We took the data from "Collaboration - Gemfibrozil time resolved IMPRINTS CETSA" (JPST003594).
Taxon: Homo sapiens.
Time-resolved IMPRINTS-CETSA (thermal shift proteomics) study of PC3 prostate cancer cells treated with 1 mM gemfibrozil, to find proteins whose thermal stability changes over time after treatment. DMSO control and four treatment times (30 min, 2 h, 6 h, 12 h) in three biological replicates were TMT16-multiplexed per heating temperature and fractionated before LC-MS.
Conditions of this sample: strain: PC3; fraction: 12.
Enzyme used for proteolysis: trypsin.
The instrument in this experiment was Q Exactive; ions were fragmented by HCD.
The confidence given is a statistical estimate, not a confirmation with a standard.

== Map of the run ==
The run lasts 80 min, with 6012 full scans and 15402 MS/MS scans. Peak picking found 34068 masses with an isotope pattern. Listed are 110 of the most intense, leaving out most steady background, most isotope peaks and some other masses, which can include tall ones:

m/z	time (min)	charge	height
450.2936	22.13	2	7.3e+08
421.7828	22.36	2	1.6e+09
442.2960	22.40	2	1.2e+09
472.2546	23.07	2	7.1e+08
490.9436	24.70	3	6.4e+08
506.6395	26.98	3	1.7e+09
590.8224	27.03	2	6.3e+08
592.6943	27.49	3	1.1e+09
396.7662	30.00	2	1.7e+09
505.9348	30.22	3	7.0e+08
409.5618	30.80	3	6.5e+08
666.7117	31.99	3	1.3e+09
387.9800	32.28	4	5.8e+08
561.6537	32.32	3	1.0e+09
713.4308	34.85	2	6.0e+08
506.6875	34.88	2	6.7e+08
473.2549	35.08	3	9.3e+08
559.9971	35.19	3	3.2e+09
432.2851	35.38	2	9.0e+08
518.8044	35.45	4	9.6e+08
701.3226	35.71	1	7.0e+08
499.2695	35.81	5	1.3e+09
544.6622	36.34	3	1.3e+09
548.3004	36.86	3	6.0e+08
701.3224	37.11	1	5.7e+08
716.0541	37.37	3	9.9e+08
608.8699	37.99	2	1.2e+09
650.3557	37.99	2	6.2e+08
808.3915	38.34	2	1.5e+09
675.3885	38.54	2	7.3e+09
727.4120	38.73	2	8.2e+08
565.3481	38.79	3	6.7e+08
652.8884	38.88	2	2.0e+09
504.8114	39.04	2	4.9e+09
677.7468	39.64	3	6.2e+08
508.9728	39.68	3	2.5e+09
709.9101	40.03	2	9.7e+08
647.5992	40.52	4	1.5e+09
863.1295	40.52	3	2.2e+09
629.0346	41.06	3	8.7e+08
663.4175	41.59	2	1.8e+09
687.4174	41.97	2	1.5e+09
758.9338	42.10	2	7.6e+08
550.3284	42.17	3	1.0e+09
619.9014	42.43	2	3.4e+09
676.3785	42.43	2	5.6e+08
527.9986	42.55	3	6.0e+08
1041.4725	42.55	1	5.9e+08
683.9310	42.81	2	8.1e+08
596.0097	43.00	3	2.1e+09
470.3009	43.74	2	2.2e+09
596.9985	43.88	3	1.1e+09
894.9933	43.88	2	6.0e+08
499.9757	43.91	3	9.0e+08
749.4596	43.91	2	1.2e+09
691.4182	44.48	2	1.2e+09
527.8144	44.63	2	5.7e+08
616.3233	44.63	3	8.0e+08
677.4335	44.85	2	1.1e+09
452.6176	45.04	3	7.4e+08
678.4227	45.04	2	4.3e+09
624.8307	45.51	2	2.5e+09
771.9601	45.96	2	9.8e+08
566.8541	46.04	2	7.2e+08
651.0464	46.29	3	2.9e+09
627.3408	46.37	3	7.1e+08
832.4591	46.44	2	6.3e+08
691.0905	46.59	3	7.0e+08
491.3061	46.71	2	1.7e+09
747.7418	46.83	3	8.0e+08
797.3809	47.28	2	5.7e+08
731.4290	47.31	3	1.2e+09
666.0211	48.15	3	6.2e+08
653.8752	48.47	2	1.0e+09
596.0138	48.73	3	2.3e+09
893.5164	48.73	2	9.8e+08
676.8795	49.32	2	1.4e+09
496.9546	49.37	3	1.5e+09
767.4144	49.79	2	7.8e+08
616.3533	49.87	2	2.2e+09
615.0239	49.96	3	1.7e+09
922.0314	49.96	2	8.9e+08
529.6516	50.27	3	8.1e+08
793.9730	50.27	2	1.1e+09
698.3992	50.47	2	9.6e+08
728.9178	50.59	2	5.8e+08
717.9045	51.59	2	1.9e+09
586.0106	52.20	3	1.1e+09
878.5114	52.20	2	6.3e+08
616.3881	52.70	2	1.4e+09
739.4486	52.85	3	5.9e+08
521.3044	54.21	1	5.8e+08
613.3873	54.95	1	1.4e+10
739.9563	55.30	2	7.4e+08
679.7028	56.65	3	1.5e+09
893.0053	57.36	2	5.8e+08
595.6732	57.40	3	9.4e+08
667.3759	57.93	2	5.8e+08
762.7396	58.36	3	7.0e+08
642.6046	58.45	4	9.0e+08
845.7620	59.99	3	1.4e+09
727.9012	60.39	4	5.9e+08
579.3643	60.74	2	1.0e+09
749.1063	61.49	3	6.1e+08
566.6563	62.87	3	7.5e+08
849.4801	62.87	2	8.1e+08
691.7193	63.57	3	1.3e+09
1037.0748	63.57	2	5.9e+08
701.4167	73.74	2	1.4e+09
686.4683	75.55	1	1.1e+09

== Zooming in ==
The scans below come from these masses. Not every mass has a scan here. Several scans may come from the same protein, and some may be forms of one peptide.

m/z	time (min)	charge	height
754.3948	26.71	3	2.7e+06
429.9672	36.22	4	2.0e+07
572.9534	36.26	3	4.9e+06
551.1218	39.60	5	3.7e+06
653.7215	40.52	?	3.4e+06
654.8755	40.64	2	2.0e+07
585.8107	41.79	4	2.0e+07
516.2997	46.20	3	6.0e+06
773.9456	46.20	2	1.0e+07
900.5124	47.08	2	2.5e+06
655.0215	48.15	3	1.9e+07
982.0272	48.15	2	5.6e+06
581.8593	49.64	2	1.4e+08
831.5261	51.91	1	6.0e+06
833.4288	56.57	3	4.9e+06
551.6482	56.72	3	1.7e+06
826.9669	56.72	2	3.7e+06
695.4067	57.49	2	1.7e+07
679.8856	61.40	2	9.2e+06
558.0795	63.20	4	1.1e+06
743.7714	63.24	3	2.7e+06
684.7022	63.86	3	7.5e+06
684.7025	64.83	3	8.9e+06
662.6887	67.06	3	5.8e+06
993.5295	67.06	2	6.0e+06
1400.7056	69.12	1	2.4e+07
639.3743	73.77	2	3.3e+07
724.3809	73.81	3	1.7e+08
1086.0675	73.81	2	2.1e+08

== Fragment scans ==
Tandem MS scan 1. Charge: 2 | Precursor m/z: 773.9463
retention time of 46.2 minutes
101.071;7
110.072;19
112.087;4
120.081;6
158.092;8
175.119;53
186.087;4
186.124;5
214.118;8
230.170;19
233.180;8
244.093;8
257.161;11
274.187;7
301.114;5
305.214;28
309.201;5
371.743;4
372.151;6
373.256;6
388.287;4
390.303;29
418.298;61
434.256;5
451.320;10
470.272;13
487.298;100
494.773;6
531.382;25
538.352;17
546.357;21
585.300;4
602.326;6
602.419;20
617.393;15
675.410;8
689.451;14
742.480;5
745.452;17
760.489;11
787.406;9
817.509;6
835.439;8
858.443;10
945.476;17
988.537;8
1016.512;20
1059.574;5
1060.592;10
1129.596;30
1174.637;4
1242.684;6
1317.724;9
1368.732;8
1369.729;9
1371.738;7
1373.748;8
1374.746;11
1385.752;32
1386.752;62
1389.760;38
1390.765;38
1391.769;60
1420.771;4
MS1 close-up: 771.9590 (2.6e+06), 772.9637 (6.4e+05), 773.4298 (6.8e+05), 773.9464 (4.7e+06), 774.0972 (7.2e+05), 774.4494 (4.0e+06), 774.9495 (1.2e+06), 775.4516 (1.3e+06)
Assigned peaks: 175.119 -> y1, 274.187 -> y2, 373.256 -> y3, 487.298 -> y4, 602.326 -> y5, 787.406 -> y7, 858.443 -> y8, 945.476 -> y9, 1016.512 -> y10, 1129.596 -> y11, 418.298 -> b1, 531.382 -> b2, 602.419 -> b3, 689.451 -> b4, 760.489 -> b5, 817.509 -> b6, 1060.592 -> b8, 1174.637 -> b9, 158.092 -> y1-NH3, 257.161 -> y2-NH3, 470.272 -> y4-NH3, 585.300 -> y5-NH3, 742.480 -> b5-H2O, 390.303 -> a1, 186.087 -> GQ internal, 186.124 -> NV-CO internal, 214.118 -> NV internal, 244.093 -> QD internal, 301.114 -> GQD internal, 372.151 -> AGQD internal, 101.071 -> imm(Q), 112.087 -> imm(R-NH3), 305.214 -> intact tag
Candidate peptides:
1. (+304.21)-LLASAGQDNVVR - 99%

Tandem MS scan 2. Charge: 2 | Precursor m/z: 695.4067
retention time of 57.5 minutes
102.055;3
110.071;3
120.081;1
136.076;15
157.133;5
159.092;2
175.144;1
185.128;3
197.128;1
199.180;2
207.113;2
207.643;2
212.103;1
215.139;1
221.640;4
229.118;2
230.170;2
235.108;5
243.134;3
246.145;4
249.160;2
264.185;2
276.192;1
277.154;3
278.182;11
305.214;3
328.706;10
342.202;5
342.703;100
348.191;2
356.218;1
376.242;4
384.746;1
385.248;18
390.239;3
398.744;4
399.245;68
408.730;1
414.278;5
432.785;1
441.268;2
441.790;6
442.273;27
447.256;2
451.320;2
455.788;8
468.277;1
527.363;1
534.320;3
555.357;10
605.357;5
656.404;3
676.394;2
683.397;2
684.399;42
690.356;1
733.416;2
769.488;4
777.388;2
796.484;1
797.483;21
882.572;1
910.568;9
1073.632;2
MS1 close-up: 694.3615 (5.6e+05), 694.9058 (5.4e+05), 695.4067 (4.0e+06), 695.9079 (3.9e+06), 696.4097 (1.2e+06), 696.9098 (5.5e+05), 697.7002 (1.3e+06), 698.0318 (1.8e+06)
Assigned peaks: 246.145 -> y2, 442.273 -> b1, 555.357 -> b2, 684.399 -> b3, 797.483 -> b4, 399.245 -> b4++, 910.568 -> b5, 455.788 -> b5++, 1073.632 -> b6, 229.118 -> y2-NH3, 390.239 -> b4-H2O++, 414.278 -> a1, 527.363 -> a2, 656.404 -> a3, 769.488 -> a4, 882.572 -> a5, 157.133 -> AI-CO internal, 185.128 -> AI internal, 207.113 -> YA-CO internal, 215.139 -> LE-CO internal, 235.108 -> YA internal, 243.134 -> LE internal, 249.160 -> IY-CO internal, 277.154 -> IY internal, 348.191 -> IYA internal, 356.218 -> LEI internal, 102.055 -> imm(E), 110.071 -> imm(H), 136.076 -> imm(Y), 305.214 -> intact tag
Candidate peptides:
1. (+304.21)-HLEIIYAIN - 99%

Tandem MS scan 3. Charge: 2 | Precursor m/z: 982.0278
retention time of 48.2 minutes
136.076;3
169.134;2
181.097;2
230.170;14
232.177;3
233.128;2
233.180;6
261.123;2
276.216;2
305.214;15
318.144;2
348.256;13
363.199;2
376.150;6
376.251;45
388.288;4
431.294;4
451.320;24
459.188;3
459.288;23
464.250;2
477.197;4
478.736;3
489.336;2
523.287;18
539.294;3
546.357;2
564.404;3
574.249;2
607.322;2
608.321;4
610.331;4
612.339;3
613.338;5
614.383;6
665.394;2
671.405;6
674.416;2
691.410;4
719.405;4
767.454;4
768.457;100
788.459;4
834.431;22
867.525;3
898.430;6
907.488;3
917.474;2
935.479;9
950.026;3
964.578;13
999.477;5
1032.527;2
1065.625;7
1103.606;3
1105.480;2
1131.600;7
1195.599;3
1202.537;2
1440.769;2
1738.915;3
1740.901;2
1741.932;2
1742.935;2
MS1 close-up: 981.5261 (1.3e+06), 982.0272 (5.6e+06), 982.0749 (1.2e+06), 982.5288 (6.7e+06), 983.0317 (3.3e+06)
Assigned peaks: 451.320 -> y1, 614.383 -> y2, 671.405 -> y3, 768.457 -> y4, 867.525 -> y5, 964.578 -> y6, 1065.625 -> y7, 1440.769 -> y10, 376.251 -> b1, 523.287 -> b2, 898.430 -> b5, 999.477 -> b6, 1195.599 -> b8, 459.288 -> b2-CH4SO, 719.405 -> b4-CH4SO, 834.431 -> b5-CH4SO, 935.479 -> b6-CH4SO, 1032.527 -> b7-CH4SO, 1131.600 -> b8-CH4SO, 348.256 -> a1, 950.026 -> parent-CH4SO++, 233.128 -> PY-CO internal, 261.123 -> PY internal, 318.144 -> PGY internal, 376.150 -> PYD internal, 477.197 -> PYDT internal, 574.249 -> PYDTP internal, 136.076 -> imm(Y), 305.214 -> intact tag
Candidate peptides:
1. (+304.21)-AM(+15.99)PYDTPVPGYK(+304.21) - 99%

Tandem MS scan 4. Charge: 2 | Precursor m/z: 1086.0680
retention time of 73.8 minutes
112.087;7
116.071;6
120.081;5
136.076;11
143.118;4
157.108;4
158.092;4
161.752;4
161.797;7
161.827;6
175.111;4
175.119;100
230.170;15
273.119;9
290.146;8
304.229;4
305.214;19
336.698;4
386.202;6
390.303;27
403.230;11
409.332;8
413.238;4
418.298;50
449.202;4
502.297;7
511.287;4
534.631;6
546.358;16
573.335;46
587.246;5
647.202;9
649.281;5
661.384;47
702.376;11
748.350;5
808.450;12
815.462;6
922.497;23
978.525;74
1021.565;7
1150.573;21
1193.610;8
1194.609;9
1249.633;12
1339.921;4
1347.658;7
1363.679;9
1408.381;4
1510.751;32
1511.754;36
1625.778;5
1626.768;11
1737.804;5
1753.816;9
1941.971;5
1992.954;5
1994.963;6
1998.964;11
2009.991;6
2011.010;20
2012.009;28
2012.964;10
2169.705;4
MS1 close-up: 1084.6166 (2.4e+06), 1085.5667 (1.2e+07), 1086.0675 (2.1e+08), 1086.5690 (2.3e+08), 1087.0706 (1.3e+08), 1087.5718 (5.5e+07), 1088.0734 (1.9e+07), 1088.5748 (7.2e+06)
Assigned peaks: 175.119 -> y1, 290.146 -> y2, 403.230 -> y3, 502.297 -> y4, 573.335 -> y5, 702.376 -> y6, 815.462 -> y7, 978.525 -> y8, 1150.573 -> y10, 1249.633 -> y11, 1363.679 -> y12, 1510.751 -> y13, 1625.778 -> y14, 418.298 -> b1, 546.358 -> b2, 661.384 -> b3, 808.450 -> b4, 922.497 -> b5, 1021.565 -> b6, 1193.610 -> b8, 157.108 -> y1-H2O, 158.092 -> y1-NH3, 273.119 -> y2-NH3, 386.202 -> y3-NH3, 390.303 -> a1, 413.238 -> IEAV internal, 449.202 -> GDYI internal, 112.087 -> imm(R-NH3), 120.081 -> imm(F), 136.076 -> imm(Y), 305.214 -> intact tag, 1194.609 -> b8 M+1, 1511.754 -> y13 M+1
Candidate peptides:
1. (+304.21)-LQDFNVGDYIEAVLDR - 99%

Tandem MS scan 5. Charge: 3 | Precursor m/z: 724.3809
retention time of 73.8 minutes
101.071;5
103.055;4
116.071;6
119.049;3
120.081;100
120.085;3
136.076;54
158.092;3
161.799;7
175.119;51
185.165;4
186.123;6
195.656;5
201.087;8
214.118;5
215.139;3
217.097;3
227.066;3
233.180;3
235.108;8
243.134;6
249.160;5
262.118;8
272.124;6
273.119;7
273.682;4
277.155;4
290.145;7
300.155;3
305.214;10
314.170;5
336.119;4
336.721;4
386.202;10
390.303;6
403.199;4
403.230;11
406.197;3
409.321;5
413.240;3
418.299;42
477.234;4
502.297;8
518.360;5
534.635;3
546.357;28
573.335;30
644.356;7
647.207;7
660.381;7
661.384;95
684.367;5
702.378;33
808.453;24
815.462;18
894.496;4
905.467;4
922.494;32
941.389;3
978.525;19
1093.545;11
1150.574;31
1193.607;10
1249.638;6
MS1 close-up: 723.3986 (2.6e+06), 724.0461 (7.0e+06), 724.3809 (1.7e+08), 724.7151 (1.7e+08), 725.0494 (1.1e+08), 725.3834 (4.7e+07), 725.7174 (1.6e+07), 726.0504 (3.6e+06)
The same neutral mass as scan 4, in a different charge state and at about the same time. Shared peaks include that scan's y3, y4, y5, y6, y7, y8, y10 and y11.
Assigned peaks: 175.119 -> y1, 290.145 -> y2, 403.230 -> y3, 502.297 -> y4, 573.335 -> y5, 702.378 -> y6, 815.462 -> y7, 978.525 -> y8, 1093.545 -> y9, 1150.574 -> y10, 1249.638 -> y11, 418.299 -> b1, 546.357 -> b2, 661.384 -> b3, 808.453 -> b4, 922.494 -> b5, 1193.607 -> b8, 158.092 -> y1-NH3, 273.119 -> y2-NH3, 386.202 -> y3-NH3, 684.367 -> y6-H2O, 644.356 -> b3-NH3, 905.467 -> b5-NH3, 390.303 -> a1, 518.360 -> a2, 894.496 -> a5, 186.123 -> NV-CO internal, 201.087 -> EA internal, 214.118 -> NV internal, 215.139 -> IE-CO internal, 243.134 -> IE internal, 249.160 -> YI-CO internal, 262.118 -> FN internal, 272.124 -> VGD internal, 277.155 -> YI internal, 300.155 -> EAV internal, 314.170 -> IEA internal, 336.119 -> GDY internal, 406.197 -> YIE internal, 413.240 -> IEAV internal, 477.234 -> YIEA internal, 101.071 -> imm(Q), 120.081 -> imm(F), 136.076 -> imm(Y), 305.214 -> intact tag
Candidate peptides:
1. (+304.21)-LQDFNVGDYIEAVLDR - 99%

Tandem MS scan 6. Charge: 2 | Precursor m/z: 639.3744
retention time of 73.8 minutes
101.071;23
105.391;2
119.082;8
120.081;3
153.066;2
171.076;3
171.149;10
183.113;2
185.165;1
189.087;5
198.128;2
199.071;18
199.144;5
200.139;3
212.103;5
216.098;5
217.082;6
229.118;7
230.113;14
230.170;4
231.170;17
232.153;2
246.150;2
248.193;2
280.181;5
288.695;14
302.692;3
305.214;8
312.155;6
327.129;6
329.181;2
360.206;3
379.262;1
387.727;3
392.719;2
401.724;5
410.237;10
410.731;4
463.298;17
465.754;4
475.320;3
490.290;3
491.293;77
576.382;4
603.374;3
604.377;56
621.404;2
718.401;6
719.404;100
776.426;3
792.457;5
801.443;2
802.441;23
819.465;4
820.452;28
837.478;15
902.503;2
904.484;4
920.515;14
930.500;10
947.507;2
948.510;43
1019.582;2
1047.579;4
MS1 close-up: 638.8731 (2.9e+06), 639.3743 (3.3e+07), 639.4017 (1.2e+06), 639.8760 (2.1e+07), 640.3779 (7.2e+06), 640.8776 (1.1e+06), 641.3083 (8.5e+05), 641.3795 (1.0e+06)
Assigned peaks: 231.170 -> y2, 491.293 -> b1, 604.377 -> b2, 719.404 -> b3, 820.452 -> b4, 948.510 -> b5, 1047.579 -> b6, 802.441 -> b4-H2O, 930.500 -> b5-H2O, 463.298 -> a1, 576.382 -> a2, 792.457 -> a4, 920.515 -> a5, 1019.582 -> a6, 171.149 -> VV-CO internal, 189.087 -> DT-CO internal, 199.071 -> DT-H2O internal, 199.144 -> VV internal, 212.103 -> TQ-H2O internal, 217.082 -> DT internal, 229.118 -> LD internal, 230.113 -> TQ internal, 329.181 -> TQV internal, 101.071 -> imm(Q), 305.214 -> intact tag
Candidate peptides:
1. (+304.21)-WLDTQVVL - 50%
2. (+304.21)-WIDTQVVL - 50%

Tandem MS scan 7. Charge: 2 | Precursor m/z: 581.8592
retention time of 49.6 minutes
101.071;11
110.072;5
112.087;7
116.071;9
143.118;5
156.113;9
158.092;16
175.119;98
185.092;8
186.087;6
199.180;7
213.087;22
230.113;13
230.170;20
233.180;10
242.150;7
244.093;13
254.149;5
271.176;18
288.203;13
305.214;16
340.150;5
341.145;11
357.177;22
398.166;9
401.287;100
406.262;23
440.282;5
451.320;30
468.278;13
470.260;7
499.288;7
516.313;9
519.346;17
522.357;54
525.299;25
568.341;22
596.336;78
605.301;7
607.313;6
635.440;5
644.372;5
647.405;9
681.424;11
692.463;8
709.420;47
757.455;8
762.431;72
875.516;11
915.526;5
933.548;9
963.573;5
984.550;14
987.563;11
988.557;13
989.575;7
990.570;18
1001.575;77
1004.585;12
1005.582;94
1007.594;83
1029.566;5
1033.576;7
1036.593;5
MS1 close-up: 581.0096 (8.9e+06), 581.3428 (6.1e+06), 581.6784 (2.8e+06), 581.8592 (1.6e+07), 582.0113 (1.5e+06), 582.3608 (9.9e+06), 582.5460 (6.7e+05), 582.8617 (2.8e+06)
Assigned peaks: 175.119 -> y1, 288.203 -> y2, 401.287 -> y3, 516.313 -> y4, 644.372 -> y5, 757.455 -> y6, 406.262 -> b1, 519.346 -> b2, 647.405 -> b3, 762.431 -> b4, 875.516 -> b5, 158.092 -> y1-NH3, 271.176 -> y2-NH3, 499.288 -> y4-NH3, 357.177 -> LQD internal, 470.260 -> LQDI internal, 101.071 -> imm(Q), 112.087 -> imm(R-NH3), 305.214 -> intact tag
Candidate peptides:
1. (+304.21)-TLQDIIR - 99%

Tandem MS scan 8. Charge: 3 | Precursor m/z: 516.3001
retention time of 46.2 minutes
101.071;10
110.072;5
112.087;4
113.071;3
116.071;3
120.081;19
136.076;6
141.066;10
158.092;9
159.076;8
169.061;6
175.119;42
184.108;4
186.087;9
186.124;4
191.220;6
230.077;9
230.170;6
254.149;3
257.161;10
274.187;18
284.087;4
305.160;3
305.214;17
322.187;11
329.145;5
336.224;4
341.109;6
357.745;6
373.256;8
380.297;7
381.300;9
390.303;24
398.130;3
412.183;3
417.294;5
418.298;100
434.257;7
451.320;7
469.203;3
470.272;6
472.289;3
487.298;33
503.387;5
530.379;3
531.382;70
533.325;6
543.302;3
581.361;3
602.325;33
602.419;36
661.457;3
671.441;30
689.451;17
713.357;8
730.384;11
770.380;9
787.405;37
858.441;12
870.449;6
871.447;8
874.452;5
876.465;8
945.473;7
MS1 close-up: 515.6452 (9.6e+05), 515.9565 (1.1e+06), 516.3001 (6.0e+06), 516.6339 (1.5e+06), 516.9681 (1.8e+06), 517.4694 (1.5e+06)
Same neutral mass as scan 1, at another charge and at about the same time. Shared peaks include scan 1's y1, y2, y3, y4, y5, y7, y8 and y9.
Assigned peaks: 175.119 -> y1, 274.187 -> y2, 373.256 -> y3, 487.298 -> y4, 602.325 -> y5, 730.384 -> y6, 787.405 -> y7, 858.441 -> y8, 945.473 -> y9, 418.298 -> b1, 531.382 -> b2, 602.419 -> b3, 689.451 -> b4, 158.092 -> y1-NH3, 257.161 -> y2-NH3, 470.272 -> y4-NH3, 713.357 -> y6-NH3, 770.380 -> y7-NH3, 671.441 -> b4-H2O, 390.303 -> a1, 503.387 -> a2, 661.457 -> a4, 141.066 -> AS-H2O internal, 159.076 -> AS internal, 186.087 -> GQ internal, 230.077 -> DN internal, 329.145 -> DNV internal, 101.071 -> imm(Q), 112.087 -> imm(R-NH3), 305.214 -> intact tag
Candidate peptides:
1. (+304.21)-LLASAGQDNVVR - 99%

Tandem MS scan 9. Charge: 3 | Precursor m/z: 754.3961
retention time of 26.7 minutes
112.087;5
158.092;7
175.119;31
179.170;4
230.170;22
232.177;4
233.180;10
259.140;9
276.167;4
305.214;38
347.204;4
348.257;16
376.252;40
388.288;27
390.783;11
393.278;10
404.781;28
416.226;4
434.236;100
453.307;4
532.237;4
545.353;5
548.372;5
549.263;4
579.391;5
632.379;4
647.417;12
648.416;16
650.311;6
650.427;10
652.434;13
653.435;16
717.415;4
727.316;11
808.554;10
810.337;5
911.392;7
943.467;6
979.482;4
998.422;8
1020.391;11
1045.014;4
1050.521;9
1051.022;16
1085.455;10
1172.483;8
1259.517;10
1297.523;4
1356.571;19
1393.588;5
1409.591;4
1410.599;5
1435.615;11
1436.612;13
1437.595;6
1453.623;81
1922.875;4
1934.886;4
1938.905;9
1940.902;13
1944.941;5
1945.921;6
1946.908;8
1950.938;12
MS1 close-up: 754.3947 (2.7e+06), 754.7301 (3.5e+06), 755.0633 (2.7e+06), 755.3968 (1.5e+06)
Assigned peaks: 175.119 -> y1, 276.167 -> y2, 347.204 -> y3, 434.236 -> y4, 549.263 -> y5, 650.311 -> y6, 810.337 -> y7, 911.392 -> y8, 998.422 -> y9, 1085.455 -> y10, 1172.483 -> y11, 1259.517 -> y12, 1356.571 -> y13, 1453.623 -> y14, 727.316 -> y14++, 943.467 -> y15++, 376.252 -> b1, 808.554 -> b2, 404.781 -> b2++, 453.307 -> b3++, 545.353 -> b5++, 632.379 -> b7++, 158.092 -> y1-NH3, 259.140 -> y2-NH3, 416.226 -> y4-H2O, 532.237 -> y5-NH3, 1435.615 -> y14-H2O, 717.415 -> b9-H2O++, 348.257 -> a1, 112.087 -> imm(R-NH3), 305.214 -> intact tag, 1436.612 -> y14-H2O M+1
Candidate peptides:
1. (+304.21)-AK(+304.21)PPSSSSTC(+57.02)TDSATR - 99%

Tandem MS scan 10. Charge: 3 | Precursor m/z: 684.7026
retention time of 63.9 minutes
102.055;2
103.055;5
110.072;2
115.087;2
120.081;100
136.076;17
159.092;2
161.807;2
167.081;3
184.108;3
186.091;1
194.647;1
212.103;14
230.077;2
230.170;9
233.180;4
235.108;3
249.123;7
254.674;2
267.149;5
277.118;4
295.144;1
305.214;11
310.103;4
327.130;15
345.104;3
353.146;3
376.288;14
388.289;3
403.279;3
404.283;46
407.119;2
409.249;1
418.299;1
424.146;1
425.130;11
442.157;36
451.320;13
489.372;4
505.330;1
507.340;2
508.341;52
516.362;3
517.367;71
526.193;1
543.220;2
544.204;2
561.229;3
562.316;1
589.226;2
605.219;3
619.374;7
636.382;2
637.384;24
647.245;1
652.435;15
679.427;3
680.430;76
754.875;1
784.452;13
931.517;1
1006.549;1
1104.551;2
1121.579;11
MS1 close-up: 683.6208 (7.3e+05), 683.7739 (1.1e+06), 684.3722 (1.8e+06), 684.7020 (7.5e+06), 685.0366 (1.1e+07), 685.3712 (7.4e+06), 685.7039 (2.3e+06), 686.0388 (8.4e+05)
Assigned peaks: 451.320 -> y1, 508.341 -> y2, 254.674 -> y2++, 637.384 -> y3, 784.452 -> y4, 931.517 -> y5, 404.283 -> b1, 517.367 -> b2, 680.430 -> b3, 1006.549 -> b6, 1121.579 -> b7, 619.374 -> y3-H2O, 1104.551 -> b7-NH3, 376.288 -> a1, 489.372 -> a2, 652.435 -> a3, 184.108 -> PN-CO internal, 212.103 -> PN internal, 230.077 -> ND internal, 249.123 -> FE-CO internal, 267.149 -> FF-CO internal, 277.118 -> FE internal, 295.144 -> FF internal, 327.130 -> PND internal, 345.104 -> NDN(+0.98) internal, 442.157 -> PNDN(+0.98) internal, 589.226 -> PNDN(+0.98)F internal, 102.055 -> imm(E), 120.081 -> imm(F), 136.076 -> imm(Y), 305.214 -> intact tag
Candidate peptides:
1. (+304.21)-VLYPNDN(+0.98)FFEGK(+304.21) - 95%

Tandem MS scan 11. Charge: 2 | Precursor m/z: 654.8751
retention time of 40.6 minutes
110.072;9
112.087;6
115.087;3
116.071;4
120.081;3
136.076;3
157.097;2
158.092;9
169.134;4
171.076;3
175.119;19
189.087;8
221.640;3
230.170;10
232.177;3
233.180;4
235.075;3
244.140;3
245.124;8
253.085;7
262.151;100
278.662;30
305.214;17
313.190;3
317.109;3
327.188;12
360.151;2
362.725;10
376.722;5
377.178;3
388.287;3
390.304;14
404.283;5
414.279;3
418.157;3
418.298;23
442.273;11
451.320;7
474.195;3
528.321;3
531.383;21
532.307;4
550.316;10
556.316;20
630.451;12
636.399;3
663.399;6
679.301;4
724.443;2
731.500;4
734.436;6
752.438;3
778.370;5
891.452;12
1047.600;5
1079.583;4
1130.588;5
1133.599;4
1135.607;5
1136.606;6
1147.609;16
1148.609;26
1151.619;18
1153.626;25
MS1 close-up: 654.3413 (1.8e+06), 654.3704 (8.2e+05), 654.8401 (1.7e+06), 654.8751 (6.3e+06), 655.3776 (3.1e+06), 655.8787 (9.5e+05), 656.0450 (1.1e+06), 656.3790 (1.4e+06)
Assigned peaks: 175.119 -> y1, 262.151 -> y2, 377.178 -> y3, 679.301 -> y6, 778.370 -> y7, 891.452 -> y8, 418.298 -> b1, 531.383 -> b2, 630.451 -> b3, 731.500 -> b4, 1047.600 -> b7, 158.092 -> y1-NH3, 244.140 -> y2-H2O, 245.124 -> y2-NH3, 360.151 -> y3-NH3, 474.195 -> y4-NH3, 390.304 -> a1, 171.076 -> TS-H2O internal, 189.087 -> TS internal, 317.109 -> SND internal, 418.157 -> TSND internal, 112.087 -> imm(R-NH3), 305.214 -> intact tag
Candidate peptides:
1. (+304.21)-ILVTSNDSR - 99%

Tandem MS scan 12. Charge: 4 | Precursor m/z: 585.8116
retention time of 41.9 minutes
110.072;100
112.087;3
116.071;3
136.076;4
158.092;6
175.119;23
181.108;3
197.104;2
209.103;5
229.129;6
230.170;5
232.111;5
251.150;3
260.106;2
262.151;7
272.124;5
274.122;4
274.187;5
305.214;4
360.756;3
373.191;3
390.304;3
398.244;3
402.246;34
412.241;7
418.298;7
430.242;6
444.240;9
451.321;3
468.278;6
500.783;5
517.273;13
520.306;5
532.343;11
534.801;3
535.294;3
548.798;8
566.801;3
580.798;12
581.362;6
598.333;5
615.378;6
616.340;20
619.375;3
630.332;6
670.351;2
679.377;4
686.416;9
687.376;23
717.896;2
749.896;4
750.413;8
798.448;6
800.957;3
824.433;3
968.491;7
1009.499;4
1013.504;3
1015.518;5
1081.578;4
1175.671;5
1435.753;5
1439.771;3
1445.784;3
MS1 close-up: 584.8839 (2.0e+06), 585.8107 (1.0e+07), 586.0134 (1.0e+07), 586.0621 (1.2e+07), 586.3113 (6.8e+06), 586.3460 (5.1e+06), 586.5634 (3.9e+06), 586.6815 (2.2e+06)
Assigned peaks: 175.119 -> y1, 402.246 -> y4, 517.273 -> y5, 616.340 -> y6, 687.376 -> y7, 824.433 -> y8, 968.491 -> y10, 1081.578 -> y11, 418.298 -> b1, 532.343 -> b2, 679.377 -> b3, 750.413 -> b4, 444.240 -> b5++, 500.783 -> b6++, 580.798 -> b7++, 630.332 -> b8++, 158.092 -> y1-NH3, 229.129 -> y2-NH3, 670.351 -> y7-NH3, 1435.753 -> y14-H2O, 615.378 -> b3-CH4SO, 686.416 -> b4-CH4SO, 749.896 -> b11-H2O++, 390.304 -> a1, 181.108 -> AH-CO internal, 209.103 -> AH internal, 232.111 -> C(+57.02)V-CO internal, 251.150 -> HL internal, 260.106 -> C(+57.02)V internal, 272.124 -> VN(+0.98)G internal, 274.122 -> LC(+57.02) internal, 373.191 -> LC(+57.02)V internal, 110.072 -> imm(H), 112.087 -> imm(R-NH3), 305.214 -> intact tag
Candidate peptides:
1. (+304.21)-INM(+15.99)AHLC(+57.02)VIGSHAVN(+0.98)GVAR - 99%

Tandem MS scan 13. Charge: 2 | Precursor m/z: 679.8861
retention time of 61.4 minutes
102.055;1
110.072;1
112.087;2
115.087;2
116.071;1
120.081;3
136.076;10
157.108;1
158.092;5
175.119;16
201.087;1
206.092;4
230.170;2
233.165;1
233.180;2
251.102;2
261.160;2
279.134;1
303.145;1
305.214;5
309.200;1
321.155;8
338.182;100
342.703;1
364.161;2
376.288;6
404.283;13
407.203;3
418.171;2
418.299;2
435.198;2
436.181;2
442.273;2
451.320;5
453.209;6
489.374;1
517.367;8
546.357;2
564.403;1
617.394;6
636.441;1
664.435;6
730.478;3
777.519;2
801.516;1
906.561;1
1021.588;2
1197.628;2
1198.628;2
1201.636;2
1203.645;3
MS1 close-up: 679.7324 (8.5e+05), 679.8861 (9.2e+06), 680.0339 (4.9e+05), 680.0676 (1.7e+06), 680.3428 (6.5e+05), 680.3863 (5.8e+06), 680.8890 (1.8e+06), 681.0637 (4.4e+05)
Assigned peaks: 175.119 -> y1, 338.182 -> y2, 453.209 -> y3, 404.283 -> b1, 517.367 -> b2, 664.435 -> b3, 777.519 -> b4, 906.561 -> b5, 1021.588 -> b6, 157.108 -> y1-H2O, 158.092 -> y1-NH3, 321.155 -> y2-NH3, 435.198 -> y3-H2O, 436.181 -> y3-NH3, 376.288 -> a1, 489.374 -> a2, 636.441 -> a3, 233.165 -> IF-CO internal, 261.160 -> IF internal, 102.055 -> imm(E), 112.087 -> imm(R-NH3), 120.081 -> imm(F), 136.076 -> imm(Y), 305.214 -> intact tag
Candidate peptides:
1. (+304.21)-VIFLEN(+0.98)YR - 99%

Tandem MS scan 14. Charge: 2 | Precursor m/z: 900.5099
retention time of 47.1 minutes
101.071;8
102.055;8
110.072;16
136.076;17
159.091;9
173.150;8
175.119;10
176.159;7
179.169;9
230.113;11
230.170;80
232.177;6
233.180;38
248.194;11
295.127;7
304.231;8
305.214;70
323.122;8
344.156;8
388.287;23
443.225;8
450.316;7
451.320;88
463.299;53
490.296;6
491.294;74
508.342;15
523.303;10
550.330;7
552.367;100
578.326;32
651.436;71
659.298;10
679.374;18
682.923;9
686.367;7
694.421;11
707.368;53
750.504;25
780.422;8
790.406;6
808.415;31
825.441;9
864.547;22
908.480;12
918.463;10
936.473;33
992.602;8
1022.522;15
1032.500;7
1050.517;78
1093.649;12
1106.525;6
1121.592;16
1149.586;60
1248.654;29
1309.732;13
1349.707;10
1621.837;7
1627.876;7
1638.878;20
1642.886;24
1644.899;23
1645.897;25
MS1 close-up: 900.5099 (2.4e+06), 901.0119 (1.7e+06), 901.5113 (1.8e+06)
Assigned peaks: 451.320 -> y1, 552.367 -> y2, 651.436 -> y3, 750.504 -> y4, 864.547 -> y5, 992.602 -> y6, 1093.649 -> y7, 1309.732 -> y9, 491.294 -> b1, 578.326 -> b2, 707.368 -> b3, 808.415 -> b4, 936.473 -> b5, 1050.517 -> b6, 1149.586 -> b7, 1248.654 -> b8, 1349.707 -> b9, 790.406 -> b4-H2O, 918.463 -> b5-H2O, 1032.500 -> b6-H2O, 463.299 -> a1, 550.330 -> a2, 679.374 -> a3, 780.422 -> a4, 908.480 -> a5, 1022.522 -> a6, 1121.592 -> a7, 230.113 -> TQ internal, 344.156 -> TQN internal, 443.225 -> TQNV internal, 101.071 -> imm(Q), 102.055 -> imm(E), 159.091 -> imm(W), 305.214 -> intact tag
Candidate peptides:
1. (+304.21)-WSETQNVVTK(+304.21) - 99%

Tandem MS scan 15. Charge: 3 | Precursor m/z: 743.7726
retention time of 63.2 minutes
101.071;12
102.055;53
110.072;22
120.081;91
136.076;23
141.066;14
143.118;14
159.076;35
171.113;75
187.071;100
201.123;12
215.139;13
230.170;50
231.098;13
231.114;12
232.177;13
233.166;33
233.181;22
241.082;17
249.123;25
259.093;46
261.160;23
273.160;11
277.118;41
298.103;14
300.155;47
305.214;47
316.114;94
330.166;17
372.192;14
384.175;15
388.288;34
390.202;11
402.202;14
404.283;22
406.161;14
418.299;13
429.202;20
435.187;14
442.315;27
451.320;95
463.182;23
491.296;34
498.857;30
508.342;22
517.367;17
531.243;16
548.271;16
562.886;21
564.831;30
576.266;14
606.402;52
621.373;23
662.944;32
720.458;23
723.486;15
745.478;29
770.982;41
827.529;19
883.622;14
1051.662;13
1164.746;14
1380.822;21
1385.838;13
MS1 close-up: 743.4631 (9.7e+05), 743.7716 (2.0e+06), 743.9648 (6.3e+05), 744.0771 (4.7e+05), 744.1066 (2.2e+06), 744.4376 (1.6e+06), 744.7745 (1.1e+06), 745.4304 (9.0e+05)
Assigned peaks: 451.320 -> y1, 883.622 -> y2, 442.315 -> y2++, 498.857 -> y3++, 562.886 -> y4++, 606.402 -> y5++, 662.944 -> y6++, 720.458 -> y7++, 770.982 -> y8++, 827.529 -> y9++, 171.113 -> b2, 300.155 -> b3, 429.202 -> b4, 576.266 -> b5, 143.118 -> a2, 548.271 -> a5, 298.103 -> GEE-H2O internal, 316.114 -> GEE internal, 330.166 -> LTD internal, 372.192 -> EFL-H2O internal, 390.202 -> EFL internal, 406.161 -> EEF internal, 463.182 -> GEEF internal, 101.071 -> imm(Q), 102.055 -> imm(E), 120.081 -> imm(F), 305.214 -> intact tag
Candidate peptides:
1. IGEEFLTDLSQLK(+304.21)K(+304.21) - 99%

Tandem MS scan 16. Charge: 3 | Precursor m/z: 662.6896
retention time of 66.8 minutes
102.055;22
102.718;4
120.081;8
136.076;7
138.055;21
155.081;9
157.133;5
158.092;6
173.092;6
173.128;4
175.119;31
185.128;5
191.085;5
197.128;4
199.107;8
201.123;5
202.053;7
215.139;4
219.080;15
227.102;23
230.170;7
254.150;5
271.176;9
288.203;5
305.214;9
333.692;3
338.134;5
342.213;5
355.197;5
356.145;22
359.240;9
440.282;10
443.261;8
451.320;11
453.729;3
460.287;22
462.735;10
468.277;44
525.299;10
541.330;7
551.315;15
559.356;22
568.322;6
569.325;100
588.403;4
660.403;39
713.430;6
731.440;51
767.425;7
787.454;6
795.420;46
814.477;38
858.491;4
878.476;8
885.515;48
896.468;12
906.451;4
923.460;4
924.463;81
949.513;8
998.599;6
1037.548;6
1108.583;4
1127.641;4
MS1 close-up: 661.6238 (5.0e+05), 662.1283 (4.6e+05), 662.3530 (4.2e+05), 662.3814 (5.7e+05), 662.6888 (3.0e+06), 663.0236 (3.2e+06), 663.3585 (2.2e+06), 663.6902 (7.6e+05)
Assigned peaks: 175.119 -> y1, 288.203 -> y2, 359.240 -> y3, 460.287 -> y4, 559.356 -> y5, 660.403 -> y6, 731.440 -> y7, 878.476 -> y8, 949.513 -> y9, 468.277 -> b1, 569.325 -> b2, 795.420 -> b4, 924.463 -> b5, 1037.548 -> b6, 1108.583 -> b7, 158.092 -> y1-NH3, 271.176 -> y2-NH3, 342.213 -> y3-NH3, 443.261 -> y4-NH3, 713.430 -> y7-H2O, 814.477 -> y8-CH4SO, 885.515 -> y9-CH4SO, 998.599 -> y10-CH4SO, 1127.641 -> y11-CH4SO, 551.315 -> b2-H2O, 906.451 -> b5-H2O, 440.282 -> a1, 541.330 -> a2, 767.425 -> a4, 896.468 -> a5, 155.081 -> AT-H2O internal, 157.133 -> IA-CO internal, 173.092 -> AT internal, 173.128 -> TV-CO internal, 185.128 -> IA internal, 191.085 -> AM(+15.99)-CO internal, 199.107 -> TP internal, 201.123 -> TV internal, 219.080 -> AM(+15.99) internal, 227.102 -> PE internal, 338.134 -> PEE-H2O internal, 356.145 -> PEE internal, 102.055 -> imm(E), 136.076 -> imm(Y), 305.214 -> intact tag
Candidate peptides:
1. (+304.21)-YTPEEIAM(+15.99)ATVTALR - 99%

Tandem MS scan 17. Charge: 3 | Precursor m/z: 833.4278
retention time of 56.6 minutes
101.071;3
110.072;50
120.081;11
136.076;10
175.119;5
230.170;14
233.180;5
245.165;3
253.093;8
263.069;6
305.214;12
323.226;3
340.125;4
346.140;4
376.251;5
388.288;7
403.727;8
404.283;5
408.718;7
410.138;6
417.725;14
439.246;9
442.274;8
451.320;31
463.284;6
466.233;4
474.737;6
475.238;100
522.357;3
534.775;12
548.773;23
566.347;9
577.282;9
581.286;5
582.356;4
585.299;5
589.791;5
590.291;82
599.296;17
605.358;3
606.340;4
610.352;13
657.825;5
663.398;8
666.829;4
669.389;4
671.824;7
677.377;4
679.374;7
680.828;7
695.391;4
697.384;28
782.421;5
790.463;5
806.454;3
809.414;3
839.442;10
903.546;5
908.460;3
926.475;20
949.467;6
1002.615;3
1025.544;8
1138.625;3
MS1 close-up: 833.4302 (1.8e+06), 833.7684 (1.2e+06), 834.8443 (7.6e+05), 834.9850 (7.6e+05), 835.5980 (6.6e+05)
Assigned peaks: 451.320 -> y1, 566.347 -> y2, 695.391 -> y3, 782.421 -> y4, 839.442 -> y5, 926.475 -> y6, 1025.544 -> y7, 1138.625 -> y8, 376.251 -> b1, 463.284 -> b2, 610.352 -> b3, 697.384 -> b4, 417.725 -> b5++, 949.467 -> b6, 475.238 -> b6++, 548.773 -> b7++, 599.296 -> b8++, 680.828 -> b9++, 677.377 -> y3-H2O, 908.460 -> y6-H2O, 679.374 -> b4-H2O, 408.718 -> b5-H2O++, 466.233 -> b6-H2O++, 590.291 -> b8-H2O++, 671.824 -> b9-H2O++, 582.356 -> a3, 669.389 -> a4, 253.093 -> HD internal, 340.125 -> SHD internal, 110.072 -> imm(H), 120.081 -> imm(F), 136.076 -> imm(Y), 305.214 -> intact tag
Candidate peptides:
1. (+304.21)-ASFSHDFTYLVSGSEDK(+304.21) - 99%

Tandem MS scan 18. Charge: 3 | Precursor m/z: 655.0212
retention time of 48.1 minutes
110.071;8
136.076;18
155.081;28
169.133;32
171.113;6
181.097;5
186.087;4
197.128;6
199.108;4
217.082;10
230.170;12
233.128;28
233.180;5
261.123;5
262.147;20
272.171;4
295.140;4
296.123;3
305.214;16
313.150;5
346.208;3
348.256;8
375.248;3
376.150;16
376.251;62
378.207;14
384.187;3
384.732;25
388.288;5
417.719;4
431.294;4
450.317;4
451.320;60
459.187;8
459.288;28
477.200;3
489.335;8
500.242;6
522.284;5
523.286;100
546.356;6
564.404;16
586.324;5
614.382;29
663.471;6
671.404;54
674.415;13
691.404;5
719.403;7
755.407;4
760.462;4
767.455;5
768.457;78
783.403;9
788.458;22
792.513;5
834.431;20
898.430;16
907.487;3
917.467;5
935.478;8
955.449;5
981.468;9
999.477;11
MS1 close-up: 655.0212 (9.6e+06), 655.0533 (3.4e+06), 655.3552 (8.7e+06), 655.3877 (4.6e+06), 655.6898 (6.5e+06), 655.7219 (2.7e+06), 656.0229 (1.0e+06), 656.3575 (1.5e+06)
Same neutral mass as scan 3, in a different charge state and at about the same time. Shared peaks include scan 3's b1, b2, b5, b6, y1, y2, y3 and y4.
Assigned peaks: 451.320 -> y1, 614.382 -> y2, 671.404 -> y3, 768.457 -> y4, 384.732 -> y4++, 376.251 -> b1, 523.286 -> b2, 783.403 -> b4, 898.430 -> b5, 999.477 -> b6, 459.288 -> b2-CH4SO, 719.403 -> b4-CH4SO, 834.431 -> b5-CH4SO, 935.478 -> b6-CH4SO, 981.468 -> b6-H2O, 348.256 -> a1, 755.407 -> a4, 155.081 -> PG internal, 169.133 -> PV-CO internal, 171.113 -> TP-CO internal, 181.097 -> TP-H2O internal, 197.128 -> PV internal, 199.108 -> TP internal, 217.082 -> DT internal, 233.128 -> PY-CO internal, 261.123 -> PY internal, 376.150 -> PYD internal, 477.200 -> PYDT internal, 136.076 -> imm(Y), 305.214 -> intact tag
Candidate peptides:
1. (+304.21)-AM(+15.99)PYDTPVPGYK(+304.21) - 99%

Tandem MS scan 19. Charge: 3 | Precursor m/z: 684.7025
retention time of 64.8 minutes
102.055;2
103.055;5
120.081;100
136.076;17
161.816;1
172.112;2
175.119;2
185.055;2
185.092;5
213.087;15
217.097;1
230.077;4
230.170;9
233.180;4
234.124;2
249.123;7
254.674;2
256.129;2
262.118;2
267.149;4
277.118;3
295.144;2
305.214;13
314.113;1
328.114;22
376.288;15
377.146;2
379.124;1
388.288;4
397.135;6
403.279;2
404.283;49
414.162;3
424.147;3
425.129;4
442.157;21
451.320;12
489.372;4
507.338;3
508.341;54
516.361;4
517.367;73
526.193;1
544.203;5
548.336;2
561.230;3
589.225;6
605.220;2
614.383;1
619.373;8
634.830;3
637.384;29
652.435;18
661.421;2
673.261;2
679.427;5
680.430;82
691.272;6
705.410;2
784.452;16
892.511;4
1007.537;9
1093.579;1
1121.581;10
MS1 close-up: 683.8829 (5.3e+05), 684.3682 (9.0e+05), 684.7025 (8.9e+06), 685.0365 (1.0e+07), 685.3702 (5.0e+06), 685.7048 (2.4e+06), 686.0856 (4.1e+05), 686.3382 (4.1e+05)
The same precursor as scan 10. A modification may sit on another residue here, which would move the fragments between the two sites. Recurring here: scan 10's b2, b3, b7, y1, y2, y2++, y3 and y4.
Assigned peaks: 451.320 -> y1, 508.341 -> y2, 254.674 -> y2++, 637.384 -> y3, 784.452 -> y4, 404.283 -> b1, 517.367 -> b2, 680.430 -> b3, 892.511 -> b5, 1007.537 -> b6, 1121.581 -> b7, 619.373 -> y3-H2O, 376.288 -> a1, 489.372 -> a2, 652.435 -> a3, 1093.579 -> a7, 185.092 -> PN(+0.98)-CO internal, 213.087 -> PN(+0.98) internal, 230.077 -> DN internal, 234.124 -> NF-CO internal, 249.123 -> FE-CO internal, 262.118 -> NF internal, 267.149 -> FF-CO internal, 277.118 -> FE internal, 295.144 -> FF internal, 328.114 -> PN(+0.98)D internal, 377.146 -> DNF internal, 442.157 -> PN(+0.98)DN internal, 589.225 -> PN(+0.98)DNF internal, 102.055 -> imm(E), 120.081 -> imm(F), 136.076 -> imm(Y), 305.214 -> intact tag
Candidate peptides:
1. (+304.21)-VLYPN(+0.98)DNFFEGK(+304.21) - 95%

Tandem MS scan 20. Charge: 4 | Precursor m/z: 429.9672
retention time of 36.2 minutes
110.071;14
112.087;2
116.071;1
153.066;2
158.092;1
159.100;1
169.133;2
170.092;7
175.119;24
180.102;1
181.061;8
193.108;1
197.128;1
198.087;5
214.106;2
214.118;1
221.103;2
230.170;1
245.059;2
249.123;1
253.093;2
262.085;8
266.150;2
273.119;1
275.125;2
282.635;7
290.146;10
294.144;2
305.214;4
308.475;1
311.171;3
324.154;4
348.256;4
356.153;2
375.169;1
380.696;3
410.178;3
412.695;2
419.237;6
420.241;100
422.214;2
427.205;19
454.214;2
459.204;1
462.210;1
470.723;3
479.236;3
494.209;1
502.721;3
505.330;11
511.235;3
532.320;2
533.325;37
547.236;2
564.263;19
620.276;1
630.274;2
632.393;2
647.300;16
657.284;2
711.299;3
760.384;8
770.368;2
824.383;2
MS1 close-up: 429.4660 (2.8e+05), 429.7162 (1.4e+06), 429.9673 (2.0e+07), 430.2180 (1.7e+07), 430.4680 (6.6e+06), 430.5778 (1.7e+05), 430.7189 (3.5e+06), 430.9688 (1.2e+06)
Assigned peaks: 175.119 -> y1, 290.146 -> y2, 427.205 -> y3, 214.106 -> y3++, 564.263 -> y4, 282.635 -> y4++, 711.299 -> y5, 356.153 -> y5++, 824.383 -> y6, 412.695 -> y6++, 420.241 -> b1, 533.325 -> b2, 632.393 -> b3, 158.092 -> y1-NH3, 273.119 -> y2-NH3, 410.178 -> y3-NH3, 547.236 -> y4-NH3, 647.300 -> y5-CH4SO, 324.154 -> y5-CH4SO++, 760.384 -> y6-CH4SO, 380.696 -> y6-CH4SO++, 505.330 -> a2, 214.118 -> VN internal, 253.093 -> HD internal, 262.085 -> NM(+15.99) internal, 275.125 -> HH internal, 375.169 -> NM(+15.99)L internal, 110.071 -> imm(H), 112.087 -> imm(R-NH3), 305.214 -> intact tag
Candidate peptides:
1. (+304.21)-DIVNM(+15.99)LM(+15.99)HHDR - 99%

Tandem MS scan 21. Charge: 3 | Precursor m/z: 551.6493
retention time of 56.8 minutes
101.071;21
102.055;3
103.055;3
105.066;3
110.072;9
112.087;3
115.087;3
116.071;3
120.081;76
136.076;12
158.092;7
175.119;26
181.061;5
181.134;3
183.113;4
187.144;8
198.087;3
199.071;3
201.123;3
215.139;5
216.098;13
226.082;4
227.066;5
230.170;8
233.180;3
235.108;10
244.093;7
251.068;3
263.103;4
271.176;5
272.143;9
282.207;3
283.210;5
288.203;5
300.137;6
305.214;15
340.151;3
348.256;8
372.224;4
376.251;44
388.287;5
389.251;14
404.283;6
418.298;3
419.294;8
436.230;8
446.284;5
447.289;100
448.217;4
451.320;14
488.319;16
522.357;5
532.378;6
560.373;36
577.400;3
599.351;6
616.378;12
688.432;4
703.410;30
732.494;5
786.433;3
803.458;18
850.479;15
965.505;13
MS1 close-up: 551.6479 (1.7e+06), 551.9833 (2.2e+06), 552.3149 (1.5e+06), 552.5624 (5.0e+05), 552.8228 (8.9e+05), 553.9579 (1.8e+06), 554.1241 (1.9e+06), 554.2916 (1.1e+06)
Assigned peaks: 175.119 -> y1, 288.203 -> y2, 389.251 -> y3, 488.319 -> y4, 616.378 -> y5, 703.410 -> y6, 850.479 -> y7, 965.505 -> y8, 376.251 -> b1, 447.289 -> b2, 560.373 -> b3, 688.432 -> b4, 803.458 -> b5, 158.092 -> y1-NH3, 271.176 -> y2-NH3, 372.224 -> y3-NH3, 599.351 -> y5-NH3, 786.433 -> b5-NH3, 348.256 -> a1, 419.294 -> a2, 532.378 -> a3, 183.113 -> VT-H2O internal, 187.144 -> TL-CO internal, 198.087 -> SQ-H2O internal, 201.123 -> VT internal, 215.139 -> TL internal, 216.098 -> SQ internal, 235.108 -> FS internal, 244.093 -> QD internal, 263.103 -> DF internal, 101.071 -> imm(Q), 112.087 -> imm(R-NH3), 120.081 -> imm(F), 305.214 -> intact tag
Candidate peptides:
1. (+304.21)-AALQDFSQVTLR - 99%

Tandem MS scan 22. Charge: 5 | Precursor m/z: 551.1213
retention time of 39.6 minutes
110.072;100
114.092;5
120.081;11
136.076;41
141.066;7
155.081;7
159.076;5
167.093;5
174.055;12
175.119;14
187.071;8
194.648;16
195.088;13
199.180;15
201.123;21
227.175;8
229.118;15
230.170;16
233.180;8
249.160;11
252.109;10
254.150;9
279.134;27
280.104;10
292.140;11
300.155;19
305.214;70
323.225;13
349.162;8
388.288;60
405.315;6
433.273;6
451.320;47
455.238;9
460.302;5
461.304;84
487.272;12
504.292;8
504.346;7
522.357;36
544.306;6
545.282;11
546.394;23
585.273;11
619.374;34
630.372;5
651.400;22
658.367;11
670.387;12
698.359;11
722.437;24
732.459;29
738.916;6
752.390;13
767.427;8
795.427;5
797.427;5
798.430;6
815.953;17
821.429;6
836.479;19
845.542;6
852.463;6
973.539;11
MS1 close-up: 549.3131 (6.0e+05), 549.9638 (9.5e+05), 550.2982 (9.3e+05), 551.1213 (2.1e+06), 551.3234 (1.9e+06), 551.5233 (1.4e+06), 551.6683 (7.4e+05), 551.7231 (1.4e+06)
Assigned peaks: 451.320 -> y1, 522.357 -> y2, 651.400 -> y3, 722.437 -> y4, 836.479 -> y5, 973.539 -> y6, 487.272 -> y6++, 670.387 -> y10++, 738.916 -> y11++, 767.427 -> y12++, 815.953 -> y13++, 544.306 -> y13+++, 546.394 -> b2, 732.459 -> b4, 845.542 -> b5, 504.346 -> y2-H2O, 252.109 -> GHG internal, 254.150 -> GPV internal, 292.140 -> PGH internal, 300.155 -> ADI internal, 349.162 -> PGHG internal, 545.282 -> PGHGPV internal, 619.374 -> K(+304.21)AD internal, 110.072 -> imm(H), 136.076 -> imm(Y), 305.214 -> intact tag
Candidate peptides:
1. IK(+304.21)ADIIYPGHGPVIHNAEAK(+304.21) - 99%

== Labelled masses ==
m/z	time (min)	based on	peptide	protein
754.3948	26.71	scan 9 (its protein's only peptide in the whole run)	(+304.21)-AK(+304.21)PPSSSSTC(+57.02)TDSATR	DTNBP1 (rests on one peptide)
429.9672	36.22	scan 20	(+304.21)-DIVNM(+15.99)LM(+15.99)HHDR	PYGB (or a close relative)
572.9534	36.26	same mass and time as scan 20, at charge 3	(+304.21)-DIVNM(+15.99)LM(+15.99)HHDR	PYGB (or a close relative)
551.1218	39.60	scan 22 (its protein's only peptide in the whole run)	IK(+304.21)ADIIYPGHGPVIHNAEAK(+304.21)	LACTB2 (rests on one peptide)
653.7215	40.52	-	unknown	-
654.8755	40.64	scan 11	(+304.21)-ILVTSNDSR	WDR44
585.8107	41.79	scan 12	(+304.21)-INM(+15.99)AHLC(+57.02)VIGSHAVN(+0.98)GVAR	PYGB
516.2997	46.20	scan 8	(+304.21)-LLASAGQDNVVR	WDR44
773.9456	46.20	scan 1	(+304.21)-LLASAGQDNVVR	WDR44
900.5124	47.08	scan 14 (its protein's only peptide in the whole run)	(+304.21)-WSETQNVVTK(+304.21)	CCDC43 (rests on one peptide)
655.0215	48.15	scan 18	(+304.21)-AM(+15.99)PYDTPVPGYK(+304.21)	PYGB
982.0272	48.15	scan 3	(+304.21)-AM(+15.99)PYDTPVPGYK(+304.21)	PYGB
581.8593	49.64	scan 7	(+304.21)-TLQDIIR	PYGB (or a close relative)
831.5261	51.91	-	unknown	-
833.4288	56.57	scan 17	(+304.21)-ASFSHDFTYLVSGSEDK(+304.21)	WDR44
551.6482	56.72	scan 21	(+304.21)-AALQDFSQVTLR	CYFIP1
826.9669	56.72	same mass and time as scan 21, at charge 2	(+304.21)-AALQDFSQVTLR	CYFIP1
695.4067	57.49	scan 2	(+304.21)-HLEIIYAIN	PYGB
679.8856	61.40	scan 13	(+304.21)-VIFLEN(+0.98)YR	PYGB (or a close relative)
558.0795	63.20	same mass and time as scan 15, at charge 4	IGEEFLTDLSQLK(+304.21)K(+304.21)	PYGB
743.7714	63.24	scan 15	IGEEFLTDLSQLK(+304.21)K(+304.21)	PYGB
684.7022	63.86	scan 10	(+304.21)-VLYPNDN(+0.98)FFEGK(+304.21)	PYGB (or a close relative)
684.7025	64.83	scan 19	(+304.21)-VLYPN(+0.98)DNFFEGK(+304.21)	PYGB (or a close relative)
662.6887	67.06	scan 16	(+304.21)-YTPEEIAM(+15.99)ATVTALR	ALDOC
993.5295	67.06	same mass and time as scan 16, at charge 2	(+304.21)-YTPEEIAM(+15.99)ATVTALR	ALDOC
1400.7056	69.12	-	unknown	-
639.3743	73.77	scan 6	(+304.21)-WLDTQVVL (I or L uncertain)	PYGB (or a close relative)
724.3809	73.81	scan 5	(+304.21)-LQDFNVGDYIEAVLDR	PYGB
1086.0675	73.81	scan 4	(+304.21)-LQDFNVGDYIEAVLDR	PYGB

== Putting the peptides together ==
- Scans 1, 8, 11 and 17: 3 peptides of WD repeat-containing protein 44 (WDR44, Q5JSH3). These scans cover residues 525-536, 757-765 and 792-808 of its 913 residues.
- Scans 2, 3, 4, 5, 6, 7, 10, 12, 13, 15, 18, 19 and 20: 10 peptides of Glycogen phosphorylase, brain form (PYGB, P11216). These scans cover residues 216-235, 255-270, 279-290, 304-310, 400-408, 440-458, 508-521, 643-650 and 761-771 of its 843 residues. 5 of the peptides could also come from a close relative.